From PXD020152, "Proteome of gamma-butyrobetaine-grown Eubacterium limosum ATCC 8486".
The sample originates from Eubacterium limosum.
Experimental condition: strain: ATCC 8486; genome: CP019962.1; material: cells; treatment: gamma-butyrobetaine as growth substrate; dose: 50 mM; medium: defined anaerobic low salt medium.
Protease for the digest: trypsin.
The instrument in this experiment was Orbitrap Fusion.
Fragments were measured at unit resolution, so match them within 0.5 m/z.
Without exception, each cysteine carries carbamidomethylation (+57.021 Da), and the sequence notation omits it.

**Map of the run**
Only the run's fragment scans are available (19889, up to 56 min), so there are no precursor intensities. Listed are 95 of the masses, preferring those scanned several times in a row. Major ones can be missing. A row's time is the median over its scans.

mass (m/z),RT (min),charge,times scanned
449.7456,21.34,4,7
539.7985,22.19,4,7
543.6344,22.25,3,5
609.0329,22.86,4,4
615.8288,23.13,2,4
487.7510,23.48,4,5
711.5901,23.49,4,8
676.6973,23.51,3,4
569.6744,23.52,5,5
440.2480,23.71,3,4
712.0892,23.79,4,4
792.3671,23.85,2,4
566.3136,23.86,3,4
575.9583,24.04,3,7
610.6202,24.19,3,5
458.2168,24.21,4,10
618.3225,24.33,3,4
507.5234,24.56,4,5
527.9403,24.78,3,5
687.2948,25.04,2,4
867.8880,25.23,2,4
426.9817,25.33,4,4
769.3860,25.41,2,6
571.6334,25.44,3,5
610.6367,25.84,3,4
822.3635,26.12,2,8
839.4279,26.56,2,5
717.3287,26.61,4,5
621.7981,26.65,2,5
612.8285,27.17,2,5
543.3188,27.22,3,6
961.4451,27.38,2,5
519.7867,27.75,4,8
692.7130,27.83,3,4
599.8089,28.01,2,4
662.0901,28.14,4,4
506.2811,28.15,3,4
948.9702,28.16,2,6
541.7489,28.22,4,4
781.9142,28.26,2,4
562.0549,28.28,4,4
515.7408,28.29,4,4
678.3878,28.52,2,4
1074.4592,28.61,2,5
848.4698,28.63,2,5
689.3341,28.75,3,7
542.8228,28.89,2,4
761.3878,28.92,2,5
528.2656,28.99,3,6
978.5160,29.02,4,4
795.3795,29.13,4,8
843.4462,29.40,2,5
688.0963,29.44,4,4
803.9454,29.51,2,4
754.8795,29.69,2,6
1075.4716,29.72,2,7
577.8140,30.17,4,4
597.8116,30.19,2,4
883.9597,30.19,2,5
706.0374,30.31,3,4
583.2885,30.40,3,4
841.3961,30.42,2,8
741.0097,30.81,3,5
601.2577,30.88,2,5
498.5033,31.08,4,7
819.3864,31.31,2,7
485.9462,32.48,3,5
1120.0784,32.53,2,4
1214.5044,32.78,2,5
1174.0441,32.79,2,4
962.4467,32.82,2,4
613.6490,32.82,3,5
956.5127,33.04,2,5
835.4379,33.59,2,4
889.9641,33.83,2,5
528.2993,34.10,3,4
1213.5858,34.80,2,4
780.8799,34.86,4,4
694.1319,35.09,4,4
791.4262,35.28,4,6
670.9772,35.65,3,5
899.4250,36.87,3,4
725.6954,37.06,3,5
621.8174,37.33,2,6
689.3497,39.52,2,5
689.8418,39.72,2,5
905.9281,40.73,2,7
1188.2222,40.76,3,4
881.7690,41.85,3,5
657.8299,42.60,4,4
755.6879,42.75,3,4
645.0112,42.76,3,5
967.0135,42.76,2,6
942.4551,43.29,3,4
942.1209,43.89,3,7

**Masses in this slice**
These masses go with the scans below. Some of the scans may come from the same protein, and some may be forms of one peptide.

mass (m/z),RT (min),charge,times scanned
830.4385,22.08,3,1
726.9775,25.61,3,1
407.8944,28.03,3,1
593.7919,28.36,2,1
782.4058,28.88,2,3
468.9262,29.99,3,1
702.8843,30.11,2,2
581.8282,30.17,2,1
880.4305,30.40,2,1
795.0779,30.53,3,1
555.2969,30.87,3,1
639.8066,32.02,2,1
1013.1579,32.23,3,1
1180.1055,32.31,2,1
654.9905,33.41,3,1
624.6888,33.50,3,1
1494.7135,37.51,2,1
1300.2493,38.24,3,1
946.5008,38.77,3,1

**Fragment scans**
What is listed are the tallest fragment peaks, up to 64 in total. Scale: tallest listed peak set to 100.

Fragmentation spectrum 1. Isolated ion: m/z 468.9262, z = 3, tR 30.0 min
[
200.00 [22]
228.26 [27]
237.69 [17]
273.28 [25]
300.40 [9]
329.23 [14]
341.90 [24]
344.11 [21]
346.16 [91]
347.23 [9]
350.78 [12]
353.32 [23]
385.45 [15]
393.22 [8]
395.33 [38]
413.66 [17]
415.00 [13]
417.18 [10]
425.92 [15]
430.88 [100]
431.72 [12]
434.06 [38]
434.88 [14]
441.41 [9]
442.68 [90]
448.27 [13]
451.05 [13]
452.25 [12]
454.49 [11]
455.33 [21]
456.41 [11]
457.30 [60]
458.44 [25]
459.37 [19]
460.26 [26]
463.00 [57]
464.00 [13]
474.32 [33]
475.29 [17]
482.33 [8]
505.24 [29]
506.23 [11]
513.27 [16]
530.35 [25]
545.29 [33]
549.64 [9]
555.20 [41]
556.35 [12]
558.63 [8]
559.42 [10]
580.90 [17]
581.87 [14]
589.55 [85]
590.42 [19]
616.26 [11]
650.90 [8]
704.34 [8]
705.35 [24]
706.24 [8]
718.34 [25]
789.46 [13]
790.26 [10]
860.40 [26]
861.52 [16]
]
Top candidate: NLTLIYAAAQGNR - 99%
Protein: 3-oxoacid CoA-transferase (B2M23_07595, A0AAC9QTG7)
Peak assignments:
228.26	b2
329.23	b3
344.11	y7 2+
346.16	y3
395.33	b7 2+
425.92	y8 2+
430.88	b8 2+
457.30	b9-H2O 2+ or y4-NH3
463.00	p-H2O 3+
474.32	y4
482.33	y9 2+
545.29	y5
555.20	b5
556.35	b5 isotope
558.63	b11 2+
589.55	y11 2+
616.26	y6
718.34	b6
789.46	b7
860.40	b8
861.52	b8 isotope

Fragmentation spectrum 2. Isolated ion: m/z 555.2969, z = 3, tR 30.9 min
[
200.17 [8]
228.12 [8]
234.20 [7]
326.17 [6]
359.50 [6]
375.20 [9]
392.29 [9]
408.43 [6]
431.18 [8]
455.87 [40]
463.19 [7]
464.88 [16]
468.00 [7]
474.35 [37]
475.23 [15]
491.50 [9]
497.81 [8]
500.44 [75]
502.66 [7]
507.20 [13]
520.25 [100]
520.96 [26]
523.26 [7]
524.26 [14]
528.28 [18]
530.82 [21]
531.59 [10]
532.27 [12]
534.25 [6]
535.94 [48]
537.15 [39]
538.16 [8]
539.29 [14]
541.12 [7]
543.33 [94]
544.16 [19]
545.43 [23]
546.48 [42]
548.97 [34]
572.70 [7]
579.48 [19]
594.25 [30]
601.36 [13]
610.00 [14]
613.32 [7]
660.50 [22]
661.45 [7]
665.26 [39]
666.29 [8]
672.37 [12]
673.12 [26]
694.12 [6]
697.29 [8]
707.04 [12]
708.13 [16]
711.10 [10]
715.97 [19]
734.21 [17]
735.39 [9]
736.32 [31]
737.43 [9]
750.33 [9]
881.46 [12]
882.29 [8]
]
Top candidate: LSETAVLTLAASDGTSK - 99%
Protein: Fibronectin type III domain protein (B2M23_20125, A0AAC9QXT7)
Peak assignments:
234.20	y2
375.20	y4-NH3
392.29	y4
408.43	b8 2+
431.18	b4
455.87	b9-H2O 2+
464.88	b9 2+
491.50	b10-H2O 2+
500.44	b10 2+
507.20	y5
523.26	y11-H2O 2+
532.27	y11 2+
535.94	b11 2+
579.48	b12 2+
594.25	y6
601.36	b6
665.26	y7
666.29	y7 isotope
707.04	b15-H2O 2+
715.97	b15 2+
736.32	y8
737.43	y8 isotope

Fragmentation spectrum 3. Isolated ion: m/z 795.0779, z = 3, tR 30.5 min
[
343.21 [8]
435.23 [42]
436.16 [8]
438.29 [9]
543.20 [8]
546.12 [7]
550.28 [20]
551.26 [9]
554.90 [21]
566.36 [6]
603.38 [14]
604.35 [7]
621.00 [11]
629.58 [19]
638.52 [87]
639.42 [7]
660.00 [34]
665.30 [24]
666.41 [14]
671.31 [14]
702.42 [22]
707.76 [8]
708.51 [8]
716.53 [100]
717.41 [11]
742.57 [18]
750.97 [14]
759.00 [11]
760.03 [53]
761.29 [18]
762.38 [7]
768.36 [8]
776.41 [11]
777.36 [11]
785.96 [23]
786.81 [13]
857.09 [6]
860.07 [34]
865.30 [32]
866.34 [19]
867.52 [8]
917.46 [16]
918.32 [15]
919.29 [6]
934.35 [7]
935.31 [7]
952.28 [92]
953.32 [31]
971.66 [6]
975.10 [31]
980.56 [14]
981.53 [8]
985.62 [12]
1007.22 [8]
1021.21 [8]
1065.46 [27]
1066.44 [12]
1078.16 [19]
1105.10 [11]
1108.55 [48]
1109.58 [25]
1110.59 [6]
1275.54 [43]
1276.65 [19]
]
Top candidate: VENAEKPVLQPLISAEDDPYR - 99%
Protein: Polyphosphate:AMP phosphotransferase (pap, A0ABT5ULC2)
Peak assignments:
343.21	b3
435.23	y3
436.16	y3 isotope
543.20	b5
550.28	y4
551.26	y4 isotope
554.90	b10 2+
603.38	b11 2+
638.52	y11 2+
660.00	b12 2+
665.30	y5
671.31	b6
702.42	y12 2+
716.53	b13 2+
750.97	b14-H2O 2+
759.00	y13 2+
760.03	b14 2+
768.36	b7
857.09	y15 2+
860.07	b16 2+
865.30	y7
866.34	y7 isotope
917.46	b17 2+
934.35	y8-H2O
935.31	y8-NH3
952.28	y8
953.32	y8 isotope
975.10	b18 2+
980.56	b9
981.53	b9 isotope
985.62	y17 2+
1021.21	y18 2+
1065.46	y9
1066.44	y9 isotope
1078.16	y19 2+
1105.10	b20 2+
1108.55	b10
1109.58	b10 isotope
1275.54	y11
1276.65	y11 isotope

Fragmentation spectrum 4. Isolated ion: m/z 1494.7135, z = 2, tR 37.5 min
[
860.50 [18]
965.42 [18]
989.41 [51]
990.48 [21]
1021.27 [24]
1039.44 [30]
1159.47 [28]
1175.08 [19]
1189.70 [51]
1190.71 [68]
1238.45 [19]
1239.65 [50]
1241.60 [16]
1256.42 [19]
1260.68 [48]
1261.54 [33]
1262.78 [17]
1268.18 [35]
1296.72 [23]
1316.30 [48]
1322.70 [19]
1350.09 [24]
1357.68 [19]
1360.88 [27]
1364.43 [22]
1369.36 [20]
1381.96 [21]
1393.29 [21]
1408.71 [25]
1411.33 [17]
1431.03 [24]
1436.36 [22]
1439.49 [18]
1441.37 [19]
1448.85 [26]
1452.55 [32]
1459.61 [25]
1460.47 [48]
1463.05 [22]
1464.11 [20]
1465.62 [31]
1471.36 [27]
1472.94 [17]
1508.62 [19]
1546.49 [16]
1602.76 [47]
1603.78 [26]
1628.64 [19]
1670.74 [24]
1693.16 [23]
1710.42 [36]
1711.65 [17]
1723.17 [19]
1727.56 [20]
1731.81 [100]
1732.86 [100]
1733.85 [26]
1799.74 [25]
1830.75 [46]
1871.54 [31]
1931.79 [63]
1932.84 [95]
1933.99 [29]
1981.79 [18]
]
Top candidate: GSYADEYGNVTVENEVASLEATSIAQAAK picked at isotope +1 - 90%
Protein: 3-oxoacid CoA-transferase (B2M23_07595, A0AAC9QTG7)
Peak assignments:
860.50	y9
989.41	y10
990.48	y10 isotope
1039.44	b10-NH3
1189.70	y12
1238.45	b12-H2O
1256.42	b12
1260.68	y13
1261.54	y13 isotope
1465.62	y28 2+
1602.76	y16
1603.78	y16 isotope
1628.64	b15
1727.56	b16
1731.81	y17
1732.86	y17 isotope
1830.75	y18
1931.79	y19
1981.79	b19-NH3

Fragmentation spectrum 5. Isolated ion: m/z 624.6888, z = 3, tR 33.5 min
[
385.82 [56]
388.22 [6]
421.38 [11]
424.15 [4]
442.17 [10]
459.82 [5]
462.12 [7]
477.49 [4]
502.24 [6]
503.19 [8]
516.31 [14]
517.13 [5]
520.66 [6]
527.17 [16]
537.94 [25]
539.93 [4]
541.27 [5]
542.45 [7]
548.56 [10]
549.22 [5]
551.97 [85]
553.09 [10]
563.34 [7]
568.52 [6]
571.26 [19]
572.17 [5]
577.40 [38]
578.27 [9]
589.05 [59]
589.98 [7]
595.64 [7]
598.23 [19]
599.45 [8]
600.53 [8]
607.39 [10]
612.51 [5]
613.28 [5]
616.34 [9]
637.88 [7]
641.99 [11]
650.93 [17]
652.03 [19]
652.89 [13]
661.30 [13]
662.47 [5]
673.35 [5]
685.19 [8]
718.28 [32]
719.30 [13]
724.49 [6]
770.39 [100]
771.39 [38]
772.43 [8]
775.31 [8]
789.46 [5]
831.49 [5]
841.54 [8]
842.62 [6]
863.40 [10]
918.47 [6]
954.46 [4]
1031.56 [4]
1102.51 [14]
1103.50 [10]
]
Top candidate: KDGVYLIEIAPGIDLQK - 99%
Protein: 3-oxoacid CoA-transferase (B2M23_07595, A0AAC9QTG7)
Peak assignments:
385.82	y7 2+
388.22	y3
421.38	y8 2+
459.82	b8 2+
503.19	y4
516.31	b9 2+
542.45	y10 2+
551.97	b10 2+
563.34	b5
600.53	b11 2+
616.34	y5
673.35	y6
770.39	y7
771.39	y7 isotope
789.46	b7
841.54	y8
863.40	b16 2+ or y16-H2O 2+
918.47	b8
954.46	y9
1031.56	b9
1102.51	b10
1103.50	b10 isotope

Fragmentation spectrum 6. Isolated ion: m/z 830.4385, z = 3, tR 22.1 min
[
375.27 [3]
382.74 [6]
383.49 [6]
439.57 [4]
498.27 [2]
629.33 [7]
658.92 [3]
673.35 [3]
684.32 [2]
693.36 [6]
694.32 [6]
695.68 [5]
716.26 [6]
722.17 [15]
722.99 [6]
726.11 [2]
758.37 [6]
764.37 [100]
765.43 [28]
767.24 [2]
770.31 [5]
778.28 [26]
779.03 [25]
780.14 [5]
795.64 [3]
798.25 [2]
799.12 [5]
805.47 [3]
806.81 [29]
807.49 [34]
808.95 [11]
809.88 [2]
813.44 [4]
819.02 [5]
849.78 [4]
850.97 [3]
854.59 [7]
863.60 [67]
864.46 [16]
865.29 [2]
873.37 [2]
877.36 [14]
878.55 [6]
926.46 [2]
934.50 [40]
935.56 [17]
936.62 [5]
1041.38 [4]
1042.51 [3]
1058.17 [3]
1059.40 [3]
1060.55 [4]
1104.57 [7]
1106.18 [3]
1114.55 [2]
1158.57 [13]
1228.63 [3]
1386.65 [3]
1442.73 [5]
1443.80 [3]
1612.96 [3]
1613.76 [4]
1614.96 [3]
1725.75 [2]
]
Top candidate: AALELMEDSVVNLGIGIPEYISR - 99%
Protein: 3-oxoacid CoA-transferase (B2M23_07595, A0AAC9QTG7)
Peak assignments:
375.27	y3
382.74	y6 2+
498.27	b5
629.33	b6
684.32	b13-H2O 2+
693.36	b13 2+
722.17	b14 2+
758.37	b7
764.37	y6
778.28	b15 2+
806.81	b16 2+
808.95	y15 2+
854.59	b17-H2O 2+
863.60	b17 2+
873.37	b8
877.36	y7
878.55	y7 isotope
934.50	y8
935.56	y8 isotope
1058.17	b20 2+
1104.57	y10
1114.55	b21 2+
1158.57	b11
1442.73	b14
1443.80	b14 isotope
1612.96	b16

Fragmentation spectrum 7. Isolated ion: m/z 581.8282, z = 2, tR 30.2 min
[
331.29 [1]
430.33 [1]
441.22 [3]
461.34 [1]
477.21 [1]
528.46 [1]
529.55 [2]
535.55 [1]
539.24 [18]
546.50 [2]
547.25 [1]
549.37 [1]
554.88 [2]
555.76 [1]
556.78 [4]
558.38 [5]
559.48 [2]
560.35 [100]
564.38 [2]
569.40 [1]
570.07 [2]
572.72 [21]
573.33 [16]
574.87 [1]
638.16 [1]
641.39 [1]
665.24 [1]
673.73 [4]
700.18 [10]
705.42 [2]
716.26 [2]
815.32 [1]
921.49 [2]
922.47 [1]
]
Top candidate: QLTDFGAVALK - 99%
Protein: Polyphosphate:AMP phosphotransferase (pap, A0ABT5ULC2)
Peak assignments:
441.22	b4-NH3
558.38	y6
559.48	y6 isotope
572.72	p-H2O 2+

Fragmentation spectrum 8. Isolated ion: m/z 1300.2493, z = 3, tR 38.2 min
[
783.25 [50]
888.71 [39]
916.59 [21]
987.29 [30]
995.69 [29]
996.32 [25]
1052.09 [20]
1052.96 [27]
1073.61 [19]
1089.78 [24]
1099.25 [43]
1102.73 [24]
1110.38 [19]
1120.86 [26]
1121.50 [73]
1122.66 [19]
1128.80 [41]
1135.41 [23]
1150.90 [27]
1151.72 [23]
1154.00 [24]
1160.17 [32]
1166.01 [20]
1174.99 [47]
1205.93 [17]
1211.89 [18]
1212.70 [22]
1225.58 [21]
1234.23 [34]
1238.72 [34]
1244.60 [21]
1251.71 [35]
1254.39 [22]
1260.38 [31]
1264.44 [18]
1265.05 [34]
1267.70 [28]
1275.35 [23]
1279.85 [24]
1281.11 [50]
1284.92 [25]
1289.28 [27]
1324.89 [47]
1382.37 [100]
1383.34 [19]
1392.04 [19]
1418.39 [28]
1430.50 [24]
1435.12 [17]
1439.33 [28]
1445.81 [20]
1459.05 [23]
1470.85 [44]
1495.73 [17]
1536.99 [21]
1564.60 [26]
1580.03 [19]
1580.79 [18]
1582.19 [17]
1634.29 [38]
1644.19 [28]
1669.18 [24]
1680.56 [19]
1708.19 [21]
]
Top candidate: SLGSSEADCDLN[Deamidated]GDGTVDIVDLVYLQENMGVSHDSGK picked at isotope +1 - 45%; or SLGSSEADCDLNGDGTVDIVDLVYLQEN[Deamidated]MGVSHDSGK picked at isotope +1 - 30%
Protein: Fibronectin type III domain protein (B2M23_20125, A0AAC9QXT7), if the peptide is right
Peak assignments (best match):
996.32	y18 2+
1089.78	y30 3+
1110.38	y20 2+
1135.41	b11
1238.72	y23 2+
1324.89	y25 2+
1382.37	y26 2+
1564.60	y14
1669.18	y31 2+ or b32-H2O 2+

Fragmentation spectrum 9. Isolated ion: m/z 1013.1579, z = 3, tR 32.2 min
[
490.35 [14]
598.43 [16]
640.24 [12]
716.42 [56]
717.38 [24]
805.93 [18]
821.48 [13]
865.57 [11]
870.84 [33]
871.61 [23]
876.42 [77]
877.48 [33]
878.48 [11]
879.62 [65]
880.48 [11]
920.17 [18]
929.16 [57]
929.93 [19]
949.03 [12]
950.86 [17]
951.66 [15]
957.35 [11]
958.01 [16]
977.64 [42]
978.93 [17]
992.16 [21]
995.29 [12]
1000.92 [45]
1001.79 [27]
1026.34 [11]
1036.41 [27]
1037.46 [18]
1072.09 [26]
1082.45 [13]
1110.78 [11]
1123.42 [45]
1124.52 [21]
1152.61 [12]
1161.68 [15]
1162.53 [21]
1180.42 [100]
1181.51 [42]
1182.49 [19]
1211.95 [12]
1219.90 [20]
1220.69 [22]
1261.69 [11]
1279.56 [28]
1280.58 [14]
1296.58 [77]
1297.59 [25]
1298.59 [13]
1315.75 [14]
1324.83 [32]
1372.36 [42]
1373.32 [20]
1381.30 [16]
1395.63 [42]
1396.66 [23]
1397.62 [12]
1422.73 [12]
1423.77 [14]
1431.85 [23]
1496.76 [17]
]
Top candidate: QAADLVQNNQTIVTGGFVGSCCPETLTR picked at isotope +1 - 90%
Protein: 3-oxoacid CoA-transferase (B2M23_07595, A0AAC9QTG7)
Peak assignments:
490.35	y4
640.24	y11 2+
716.42	y6
717.38	y6 isotope
805.93	b16 2+
821.48	y15 2+
870.84	y16 2+
876.42	y7
877.48	y7 isotope
879.62	b17 2+
920.17	b18-H2O 2+
929.16	b18 2+
957.35	b19 2+
977.64	y18 2+
992.16	b20-H2O 2+
1000.92	b20 2+
1036.41	y8
1037.46	y8 isotope
1072.09	b21-H2O 2+
1082.45	b10
1123.42	y9
1124.52	y9 isotope
1180.42	y10
1181.51	y10 isotope
1219.90	y22 2+
1279.56	y11
1280.58	y11 isotope
1296.58	b12
1297.59	b12 isotope
1315.75	b25-H2O 2+
1324.83	b25 2+
1372.36	b26-H2O 2+
1381.30	b26 2+
1395.63	b13
1396.66	b13 isotope
1422.73	b27-H2O 2+
1431.85	b27 2+
1496.76	b14

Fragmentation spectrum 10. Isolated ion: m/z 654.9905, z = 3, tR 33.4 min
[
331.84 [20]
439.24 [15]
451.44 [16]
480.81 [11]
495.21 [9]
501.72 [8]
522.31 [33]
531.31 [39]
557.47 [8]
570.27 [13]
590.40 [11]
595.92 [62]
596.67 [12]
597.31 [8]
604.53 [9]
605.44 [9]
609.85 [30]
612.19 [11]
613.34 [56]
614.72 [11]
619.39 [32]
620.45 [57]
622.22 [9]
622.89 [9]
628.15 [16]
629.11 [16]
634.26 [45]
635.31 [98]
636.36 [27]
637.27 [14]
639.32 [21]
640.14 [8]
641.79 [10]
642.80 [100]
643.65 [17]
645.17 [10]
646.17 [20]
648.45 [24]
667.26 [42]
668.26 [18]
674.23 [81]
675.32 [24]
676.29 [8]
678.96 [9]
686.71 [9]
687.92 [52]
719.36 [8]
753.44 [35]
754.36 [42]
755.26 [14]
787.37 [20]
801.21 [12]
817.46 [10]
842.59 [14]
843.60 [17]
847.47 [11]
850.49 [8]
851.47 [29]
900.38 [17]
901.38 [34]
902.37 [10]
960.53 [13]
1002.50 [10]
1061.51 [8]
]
Top candidate: FITEVEQITFSGDYANK picked at isotope +1 - 99%
Protein: 3-oxoacid CoA-transferase (B2M23_07595, A0AAC9QTG7)
Peak assignments:
451.44	y8 2+
480.81	b8 2+
495.21	y4
501.72	y9 2+
522.31	b9-H2O 2+
531.31	b9 2+
590.40	b5
595.92	b10-H2O 2+
622.22	y11 2+
648.45	b11 2+
667.26	y6
668.26	y6 isotope
686.71	y12 2+
719.36	b6
754.36	y7
755.26	y7 isotope
801.21	y14 2+
842.59	b15-H2O 2+ or y15-H2O 2+
847.47	b7
851.47	y15 2+ or b15 2+
901.38	y8
902.37	y8 isotope
960.53	b8
1002.50	y9
1061.51	b9

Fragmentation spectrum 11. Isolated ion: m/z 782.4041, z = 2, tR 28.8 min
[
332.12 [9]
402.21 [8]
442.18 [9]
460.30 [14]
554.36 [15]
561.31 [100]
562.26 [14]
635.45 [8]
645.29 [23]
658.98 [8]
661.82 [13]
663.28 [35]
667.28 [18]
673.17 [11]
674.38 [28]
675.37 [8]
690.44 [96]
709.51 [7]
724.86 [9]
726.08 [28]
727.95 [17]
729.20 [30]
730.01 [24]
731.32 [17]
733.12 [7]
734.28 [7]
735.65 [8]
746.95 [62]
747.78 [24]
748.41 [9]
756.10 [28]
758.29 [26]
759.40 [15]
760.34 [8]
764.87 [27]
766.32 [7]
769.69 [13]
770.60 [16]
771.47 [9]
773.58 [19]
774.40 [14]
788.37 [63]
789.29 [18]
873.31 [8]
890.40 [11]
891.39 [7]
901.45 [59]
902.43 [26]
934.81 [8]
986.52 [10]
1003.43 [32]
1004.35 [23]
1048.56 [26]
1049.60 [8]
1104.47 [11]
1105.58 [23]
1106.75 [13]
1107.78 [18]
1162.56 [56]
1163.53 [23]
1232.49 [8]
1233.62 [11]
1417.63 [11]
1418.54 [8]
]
Top candidate: IAGCGGFINITQNAK - 99%
Protein: 3-oxoacid CoA-transferase (B2M23_07595, A0AAC9QTG7)
Peak assignments:
332.12	y3
402.21	b4
460.30	y4
561.31	y5
562.26	y5 isotope
645.29	b7-H2O
661.82	y12 2+
663.28	b7
674.38	y6
675.37	y6 isotope
690.44	y13 2+
726.08	y14 2+
758.29	b8-H2O
759.40	b8-H2O isotope
773.58	p-H2O 2+
788.37	y7
789.29	y7 isotope
873.31	b9-NH3
890.40	b9
891.39	b9 isotope
901.45	y8
902.43	y8 isotope
986.52	b10-NH3
1003.43	b10
1004.35	b10 isotope
1048.56	y9
1049.60	y9 isotope
1104.47	b11
1105.58	y10
1106.75	y10 isotope
1162.56	y11
1163.53	y11 isotope
1232.49	b12
1417.63	b14
1418.54	b14 isotope

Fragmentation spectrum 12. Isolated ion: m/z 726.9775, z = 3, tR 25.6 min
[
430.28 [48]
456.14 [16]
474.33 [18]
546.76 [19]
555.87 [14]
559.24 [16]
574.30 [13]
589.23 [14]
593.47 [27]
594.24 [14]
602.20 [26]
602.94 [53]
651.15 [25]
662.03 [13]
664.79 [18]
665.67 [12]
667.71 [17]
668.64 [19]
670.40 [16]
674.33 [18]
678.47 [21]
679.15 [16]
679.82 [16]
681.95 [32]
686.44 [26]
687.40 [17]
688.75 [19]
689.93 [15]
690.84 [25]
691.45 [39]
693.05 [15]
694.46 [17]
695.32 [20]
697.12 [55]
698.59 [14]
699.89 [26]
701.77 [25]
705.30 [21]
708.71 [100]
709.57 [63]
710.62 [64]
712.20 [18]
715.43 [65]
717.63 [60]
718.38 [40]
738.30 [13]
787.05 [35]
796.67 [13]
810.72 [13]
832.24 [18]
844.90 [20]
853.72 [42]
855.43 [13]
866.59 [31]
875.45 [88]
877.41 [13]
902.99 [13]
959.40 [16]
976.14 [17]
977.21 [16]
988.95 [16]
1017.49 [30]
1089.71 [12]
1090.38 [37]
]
Top candidate: DSN[Deamidated]GVDSSNVLCNEQEPDAK - 90%
Protein: Fibronectin type III domain protein (B2M23_20125, A0AAC9QXT7)
Peak assignments:
430.28	y4
456.14	b5-H2O
474.33	b5
559.24	y5
589.23	b6
602.20	y10 2+
708.71	y12 2+
853.72	y15 2+
866.59	b16-H2O 2+
875.45	b16 2+
877.41	b9
902.99	y16 2+
988.95	y18 2+
1090.38	y9

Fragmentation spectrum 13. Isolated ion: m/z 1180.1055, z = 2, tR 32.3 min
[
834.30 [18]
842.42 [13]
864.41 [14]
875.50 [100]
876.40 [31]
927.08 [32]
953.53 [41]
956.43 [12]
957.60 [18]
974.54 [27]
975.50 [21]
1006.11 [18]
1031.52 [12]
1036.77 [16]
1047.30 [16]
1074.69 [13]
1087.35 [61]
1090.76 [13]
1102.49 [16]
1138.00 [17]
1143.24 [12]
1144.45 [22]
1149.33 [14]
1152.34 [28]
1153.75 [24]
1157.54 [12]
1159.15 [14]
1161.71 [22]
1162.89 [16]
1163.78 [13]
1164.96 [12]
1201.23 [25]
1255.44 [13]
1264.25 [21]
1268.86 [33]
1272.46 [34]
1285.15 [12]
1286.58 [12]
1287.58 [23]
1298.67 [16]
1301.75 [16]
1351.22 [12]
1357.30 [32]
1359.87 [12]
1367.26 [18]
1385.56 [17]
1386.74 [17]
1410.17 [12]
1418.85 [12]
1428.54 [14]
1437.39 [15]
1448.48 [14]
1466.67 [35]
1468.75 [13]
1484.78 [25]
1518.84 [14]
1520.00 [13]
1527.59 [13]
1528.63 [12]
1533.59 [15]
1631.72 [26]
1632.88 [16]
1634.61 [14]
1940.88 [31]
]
Top candidate: AILSETNIDDTVLVDQNVSNAK - 90%
Protein: Fibronectin type III domain protein (B2M23_20125, A0AAC9QXT7)
Peak assignments:
842.42	b8
875.50	y8
876.40	y8 isotope
956.43	y9-H2O
957.60	b9
974.54	y9
975.50	y9 isotope
1031.52	y19 2+
1087.35	y10
1272.46	b12
1287.58	y12
1385.56	b13 or y13-NH3
1466.67	b14-H2O
1484.78	b14
1940.88	b18

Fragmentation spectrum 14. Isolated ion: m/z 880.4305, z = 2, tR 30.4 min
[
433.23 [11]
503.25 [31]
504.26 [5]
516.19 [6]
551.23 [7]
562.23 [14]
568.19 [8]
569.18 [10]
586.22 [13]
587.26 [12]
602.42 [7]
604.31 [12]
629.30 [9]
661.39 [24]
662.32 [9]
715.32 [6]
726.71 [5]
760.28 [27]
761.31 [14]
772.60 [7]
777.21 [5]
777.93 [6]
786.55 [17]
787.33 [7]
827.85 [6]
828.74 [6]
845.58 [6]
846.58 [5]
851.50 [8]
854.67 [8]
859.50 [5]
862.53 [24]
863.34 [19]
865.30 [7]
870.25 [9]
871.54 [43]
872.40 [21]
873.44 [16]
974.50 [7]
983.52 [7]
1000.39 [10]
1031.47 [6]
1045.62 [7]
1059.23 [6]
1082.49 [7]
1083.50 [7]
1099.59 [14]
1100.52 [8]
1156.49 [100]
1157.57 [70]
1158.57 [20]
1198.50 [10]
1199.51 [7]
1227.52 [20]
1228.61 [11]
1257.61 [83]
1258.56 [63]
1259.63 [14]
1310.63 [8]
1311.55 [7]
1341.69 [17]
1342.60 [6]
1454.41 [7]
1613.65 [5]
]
Top candidate: TSTENAPWIVVEGNDK - 99%
Protein: Polyphosphate:AMP phosphotransferase (pap, A0ABT5ULC2)
Peak assignments:
433.23	y4
516.19	b5-NH3
562.23	y5
586.22	b6-H2O
604.31	b6
661.39	y6
662.32	y6 isotope
760.28	y7
761.31	y7 isotope
786.55	y14 2+
870.25	b8-NH3
871.54	p-H2O 2+
983.52	b9-NH3
1000.39	b9
1082.49	b10-NH3
1099.59	b10
1100.52	b10 isotope
1156.49	y10
1157.57	y10 isotope
1198.50	b11
1199.51	b11 isotope
1227.52	y11
1228.61	y11 isotope
1310.63	b12-NH3
1311.55	b12-NH3 isotope
1341.69	y12
1342.60	y12 isotope
1613.65	b15

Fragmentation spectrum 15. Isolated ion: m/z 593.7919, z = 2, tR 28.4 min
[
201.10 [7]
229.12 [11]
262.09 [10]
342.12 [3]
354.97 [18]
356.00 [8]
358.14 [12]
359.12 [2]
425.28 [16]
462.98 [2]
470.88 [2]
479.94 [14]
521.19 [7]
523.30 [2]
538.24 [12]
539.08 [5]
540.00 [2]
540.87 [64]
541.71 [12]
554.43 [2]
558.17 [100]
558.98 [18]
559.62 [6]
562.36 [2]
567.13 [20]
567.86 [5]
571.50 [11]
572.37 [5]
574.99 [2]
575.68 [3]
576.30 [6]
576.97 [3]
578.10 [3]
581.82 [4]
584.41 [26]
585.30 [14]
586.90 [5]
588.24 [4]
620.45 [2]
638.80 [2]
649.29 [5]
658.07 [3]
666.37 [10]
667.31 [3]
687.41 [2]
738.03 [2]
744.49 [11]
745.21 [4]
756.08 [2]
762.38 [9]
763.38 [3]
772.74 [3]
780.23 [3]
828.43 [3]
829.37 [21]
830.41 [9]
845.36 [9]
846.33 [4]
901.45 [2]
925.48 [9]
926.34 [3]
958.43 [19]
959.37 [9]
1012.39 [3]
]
Top candidate: DLEYQIYSR - 99%
Protein: Polyphosphate:AMP phosphotransferase (pap, A0ABT5ULC2)
Peak assignments:
201.10	a2
229.12	b2
262.09	y2
358.14	b3
359.12	b3 isotope
425.28	y3
479.94	y7 2+
521.19	b4
538.24	y4
539.08	y4 isotope
666.37	y5
667.31	y5 isotope
762.38	b6
763.38	b6 isotope
829.37	y6
830.41	y6 isotope
925.48	b7
926.34	b7 isotope
958.43	y7
959.37	y7 isotope
1012.39	b8

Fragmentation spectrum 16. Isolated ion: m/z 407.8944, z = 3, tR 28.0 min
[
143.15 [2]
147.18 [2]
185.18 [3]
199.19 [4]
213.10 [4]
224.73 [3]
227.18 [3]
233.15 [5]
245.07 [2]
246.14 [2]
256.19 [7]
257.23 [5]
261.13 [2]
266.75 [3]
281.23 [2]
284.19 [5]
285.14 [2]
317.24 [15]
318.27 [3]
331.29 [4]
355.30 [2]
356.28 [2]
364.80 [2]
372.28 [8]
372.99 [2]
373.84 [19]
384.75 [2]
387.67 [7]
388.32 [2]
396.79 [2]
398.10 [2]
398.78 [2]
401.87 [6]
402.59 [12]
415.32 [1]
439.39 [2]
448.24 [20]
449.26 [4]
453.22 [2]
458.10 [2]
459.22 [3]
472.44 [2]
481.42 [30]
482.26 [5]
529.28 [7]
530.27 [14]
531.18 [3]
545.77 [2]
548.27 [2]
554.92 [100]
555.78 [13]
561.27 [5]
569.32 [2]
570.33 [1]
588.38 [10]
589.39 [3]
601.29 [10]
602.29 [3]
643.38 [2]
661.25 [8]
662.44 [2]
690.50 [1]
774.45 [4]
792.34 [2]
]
Top candidate: IFRDELMGIK - 99%
Protein: 3-oxoacid CoA-transferase (B2M23_07595, A0AAC9QTG7)
Peak assignments:
233.15	a2
317.24	y3
331.29	b5 2+
387.67	b6 2+
448.24	y4
449.26	y4 isotope
481.42	y8 2+
554.92	y9 2+
561.27	y5
661.25	b5
662.44	b5 isotope
774.45	b6

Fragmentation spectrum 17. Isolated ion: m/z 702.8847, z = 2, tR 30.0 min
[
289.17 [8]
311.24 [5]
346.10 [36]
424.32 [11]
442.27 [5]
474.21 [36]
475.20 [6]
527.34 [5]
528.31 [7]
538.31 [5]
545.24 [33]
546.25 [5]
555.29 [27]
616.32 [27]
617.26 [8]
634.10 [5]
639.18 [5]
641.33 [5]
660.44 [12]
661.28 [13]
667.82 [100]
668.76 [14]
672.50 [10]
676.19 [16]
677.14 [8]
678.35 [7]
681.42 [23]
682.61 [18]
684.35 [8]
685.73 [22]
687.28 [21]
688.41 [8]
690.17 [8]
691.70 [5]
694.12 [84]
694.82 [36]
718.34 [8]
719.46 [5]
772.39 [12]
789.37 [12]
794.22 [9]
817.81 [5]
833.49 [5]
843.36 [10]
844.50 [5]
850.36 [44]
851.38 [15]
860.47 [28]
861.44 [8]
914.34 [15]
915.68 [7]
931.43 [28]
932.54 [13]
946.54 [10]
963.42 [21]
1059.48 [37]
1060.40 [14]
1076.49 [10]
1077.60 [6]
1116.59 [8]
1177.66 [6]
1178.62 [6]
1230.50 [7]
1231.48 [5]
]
Same neutral mass as scan 1, in a different charge state and at about the same time. Recurring here: scan 1's b5, b6, b7, b8, y3, y4, y5 and y6.
Top candidate: NLTLIYAAAQGNR - 99%
Protein: 3-oxoacid CoA-transferase (B2M23_07595, A0AAC9QTG7)
Peak assignments:
289.17	y2
311.24	b3-H2O
346.10	y3
424.32	b4-H2O
442.27	b4
474.21	y4
475.20	y4 isotope
527.34	a5
538.31	b5-NH3
545.24	y5
546.25	y5 isotope
555.29	b5
616.32	y6
617.26	y6 isotope
687.28	y7
688.41	y7 isotope
694.12	p-H2O 2+
694.82	p-NH3 2+
718.34	b6
772.39	b7-NH3
789.37	b7
843.36	b8-NH3
844.50	b8-NH3 isotope
850.36	y8
851.38	y8 isotope
860.47	b8
861.44	b8 isotope
931.43	b9
932.54	b9 isotope
963.42	y9
1059.48	b10
1060.40	b10 isotope
1076.49	y10
1077.60	y10 isotope
1116.59	b11
1177.66	y11
1178.62	y11 isotope
1230.50	b12
1231.48	b12 isotope

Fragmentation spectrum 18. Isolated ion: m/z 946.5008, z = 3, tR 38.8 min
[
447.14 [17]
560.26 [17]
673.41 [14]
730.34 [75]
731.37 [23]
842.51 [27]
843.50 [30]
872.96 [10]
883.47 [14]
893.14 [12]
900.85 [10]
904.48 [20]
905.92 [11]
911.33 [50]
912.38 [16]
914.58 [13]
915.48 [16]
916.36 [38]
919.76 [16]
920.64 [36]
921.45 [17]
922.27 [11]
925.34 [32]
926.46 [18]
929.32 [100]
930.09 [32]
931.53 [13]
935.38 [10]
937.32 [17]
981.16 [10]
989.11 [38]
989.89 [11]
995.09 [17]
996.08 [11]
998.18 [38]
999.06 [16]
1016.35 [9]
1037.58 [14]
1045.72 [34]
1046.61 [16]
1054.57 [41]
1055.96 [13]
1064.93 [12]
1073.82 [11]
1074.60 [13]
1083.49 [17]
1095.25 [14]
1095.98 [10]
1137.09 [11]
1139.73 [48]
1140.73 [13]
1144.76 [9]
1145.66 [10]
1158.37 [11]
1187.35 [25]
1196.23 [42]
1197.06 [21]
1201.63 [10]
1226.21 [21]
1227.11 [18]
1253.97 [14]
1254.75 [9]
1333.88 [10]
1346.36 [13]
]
Top candidate: TATIYVSIFGTPEEKEEVLGLLDNAK - 99%
Protein: Ribosome-binding factor A (rbfA, A0AAC9QXN1)
Peak assignments:
447.14	y4
560.26	y5
673.41	y6
730.34	y7
731.37	y7 isotope
842.51	y15 2+
843.50	y8
893.14	y16 2+
989.11	b18-H2O 2+
995.09	y18 2+
998.18	b18 2+
1045.72	b19-H2O 2+
1054.57	b19 2+
1083.49	b20 2+
1095.25	y20 2+
1139.73	b21 2+
1144.76	y21 2+
1196.23	b22 2+
1226.21	y22 2+
1253.97	b23 2+
1346.36	b25 2+

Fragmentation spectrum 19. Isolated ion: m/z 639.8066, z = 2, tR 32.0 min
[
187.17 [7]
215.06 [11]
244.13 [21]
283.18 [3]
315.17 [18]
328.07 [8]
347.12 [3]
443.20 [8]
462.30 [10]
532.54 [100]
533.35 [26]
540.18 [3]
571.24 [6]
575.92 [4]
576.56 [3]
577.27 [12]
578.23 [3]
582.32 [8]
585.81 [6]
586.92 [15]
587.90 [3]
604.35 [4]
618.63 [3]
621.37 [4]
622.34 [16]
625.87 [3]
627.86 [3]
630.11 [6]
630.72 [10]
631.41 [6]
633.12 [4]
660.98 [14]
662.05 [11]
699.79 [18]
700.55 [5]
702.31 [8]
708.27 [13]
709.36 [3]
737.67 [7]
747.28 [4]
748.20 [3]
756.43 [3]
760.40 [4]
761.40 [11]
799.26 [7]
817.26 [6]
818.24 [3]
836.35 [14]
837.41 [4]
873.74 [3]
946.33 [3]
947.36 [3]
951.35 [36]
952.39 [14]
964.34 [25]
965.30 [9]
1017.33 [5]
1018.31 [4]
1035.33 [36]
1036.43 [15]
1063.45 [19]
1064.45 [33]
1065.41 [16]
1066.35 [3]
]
Top candidate: DVLDQMDFAPK - 99%
Protein: 3-oxoacid CoA-transferase (B2M23_07595, A0AAC9QTG7)
Peak assignments:
187.17	a2
215.06	b2
244.13	y2
315.17	y3
328.07	b3
443.20	b4
462.30	y4
532.54	y9 2+
571.24	b5
577.27	y5
578.23	y5 isotope
582.32	y10 2+
630.72	p-H2O 2+
702.31	b6
708.27	y6
709.36	y6 isotope
799.26	b7-H2O
817.26	b7
818.24	b7 isotope
836.35	y7
837.41	y7 isotope
946.33	b8-H2O
947.36	b8-NH3
951.35	y8
952.39	y8 isotope
964.34	b8
965.30	b8 isotope
1017.33	b9-H2O
1035.33	b9
1036.43	b9 isotope
1064.45	y9
1065.41	y9 isotope

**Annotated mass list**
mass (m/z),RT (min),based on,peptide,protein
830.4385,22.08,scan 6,AALELMEDSVVNLGIGIPEYISR,3-oxoacid CoA-transferase (A0AAC9QTG7)
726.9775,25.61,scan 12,DSN[Deamidated]GVDSSNVLCNEQEPDAK,Fibronectin type III domain protein (A0AAC9QXT7)
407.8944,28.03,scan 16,IFRDELMGIK,3-oxoacid CoA-transferase (A0AAC9QTG7)
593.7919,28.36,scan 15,DLEYQIYSR,pap
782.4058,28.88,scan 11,IAGCGGFINITQNAK,3-oxoacid CoA-transferase (A0AAC9QTG7)
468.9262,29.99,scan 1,NLTLIYAAAQGNR,3-oxoacid CoA-transferase (A0AAC9QTG7)
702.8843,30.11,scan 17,NLTLIYAAAQGNR,3-oxoacid CoA-transferase (A0AAC9QTG7)
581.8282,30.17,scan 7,QLTDFGAVALK,pap
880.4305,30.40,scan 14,TSTENAPWIVVEGNDK,pap
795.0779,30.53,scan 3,VENAEKPVLQPLISAEDDPYR,pap
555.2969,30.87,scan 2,LSETAVLTLAASDGTSK,Fibronectin type III domain protein (A0AAC9QXT7)
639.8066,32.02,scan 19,DVLDQMDFAPK,3-oxoacid CoA-transferase (A0AAC9QTG7)
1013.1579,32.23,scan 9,QAADLVQNNQTIVTGGFVGSCCPETLTR picked at isotope +1,3-oxoacid CoA-transferase (A0AAC9QTG7)
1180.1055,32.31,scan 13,AILSETNIDDTVLVDQNVSNAK,Fibronectin type III domain protein (A0AAC9QXT7)
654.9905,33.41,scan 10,FITEVEQITFSGDYANK picked at isotope +1,3-oxoacid CoA-transferase (A0AAC9QTG7)
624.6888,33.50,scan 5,KDGVYLIEIAPGIDLQK,3-oxoacid CoA-transferase (A0AAC9QTG7)
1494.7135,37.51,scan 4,GSYADEYGNVTVENEVASLEATSIAQAAK picked at isotope +1,3-oxoacid CoA-transferase (A0AAC9QTG7)
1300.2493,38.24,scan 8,SLGSSEADCDLN[Deamidated]GDGTVDIVDLVYLQENMGVSHDSGK picked at isotope +1 (only a guess),"Fibronectin type III domain protein (A0AAC9QXT7), if the peptide is right"
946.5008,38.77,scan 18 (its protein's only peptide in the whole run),TATIYVSIFGTPEEKEEVLGLLDNAK,rbfA (rests on one peptide)

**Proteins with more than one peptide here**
- Scans 1, 4, 5, 6, 9, 10, 11, 16, 17 and 19: 9 peptides of 3-oxoacid CoA-transferase (B2M23_07595, A0AAC9QTG7). These scans cover residues 11-38, 52-64, 178-206, 286-308, 387-401, 434-450, 468-495 and 507-516 of its 518 residues.
- Scans 2, 12 and 13: 3 peptides of Fibronectin type III domain protein (B2M23_20125, A0AAC9QXT7). These scans cover residues 102-118, 149-168 and 872-893 of its 1745 residues. Scan 8 may belong here too.
- Scans 3, 7, 14 and 15: 4 peptides of Polyphosphate:AMP phosphotransferase (pap, A0ABT5ULC2). These scans cover residues 234-254, 285-293, 394-404 and 456-471 of its 495 residues.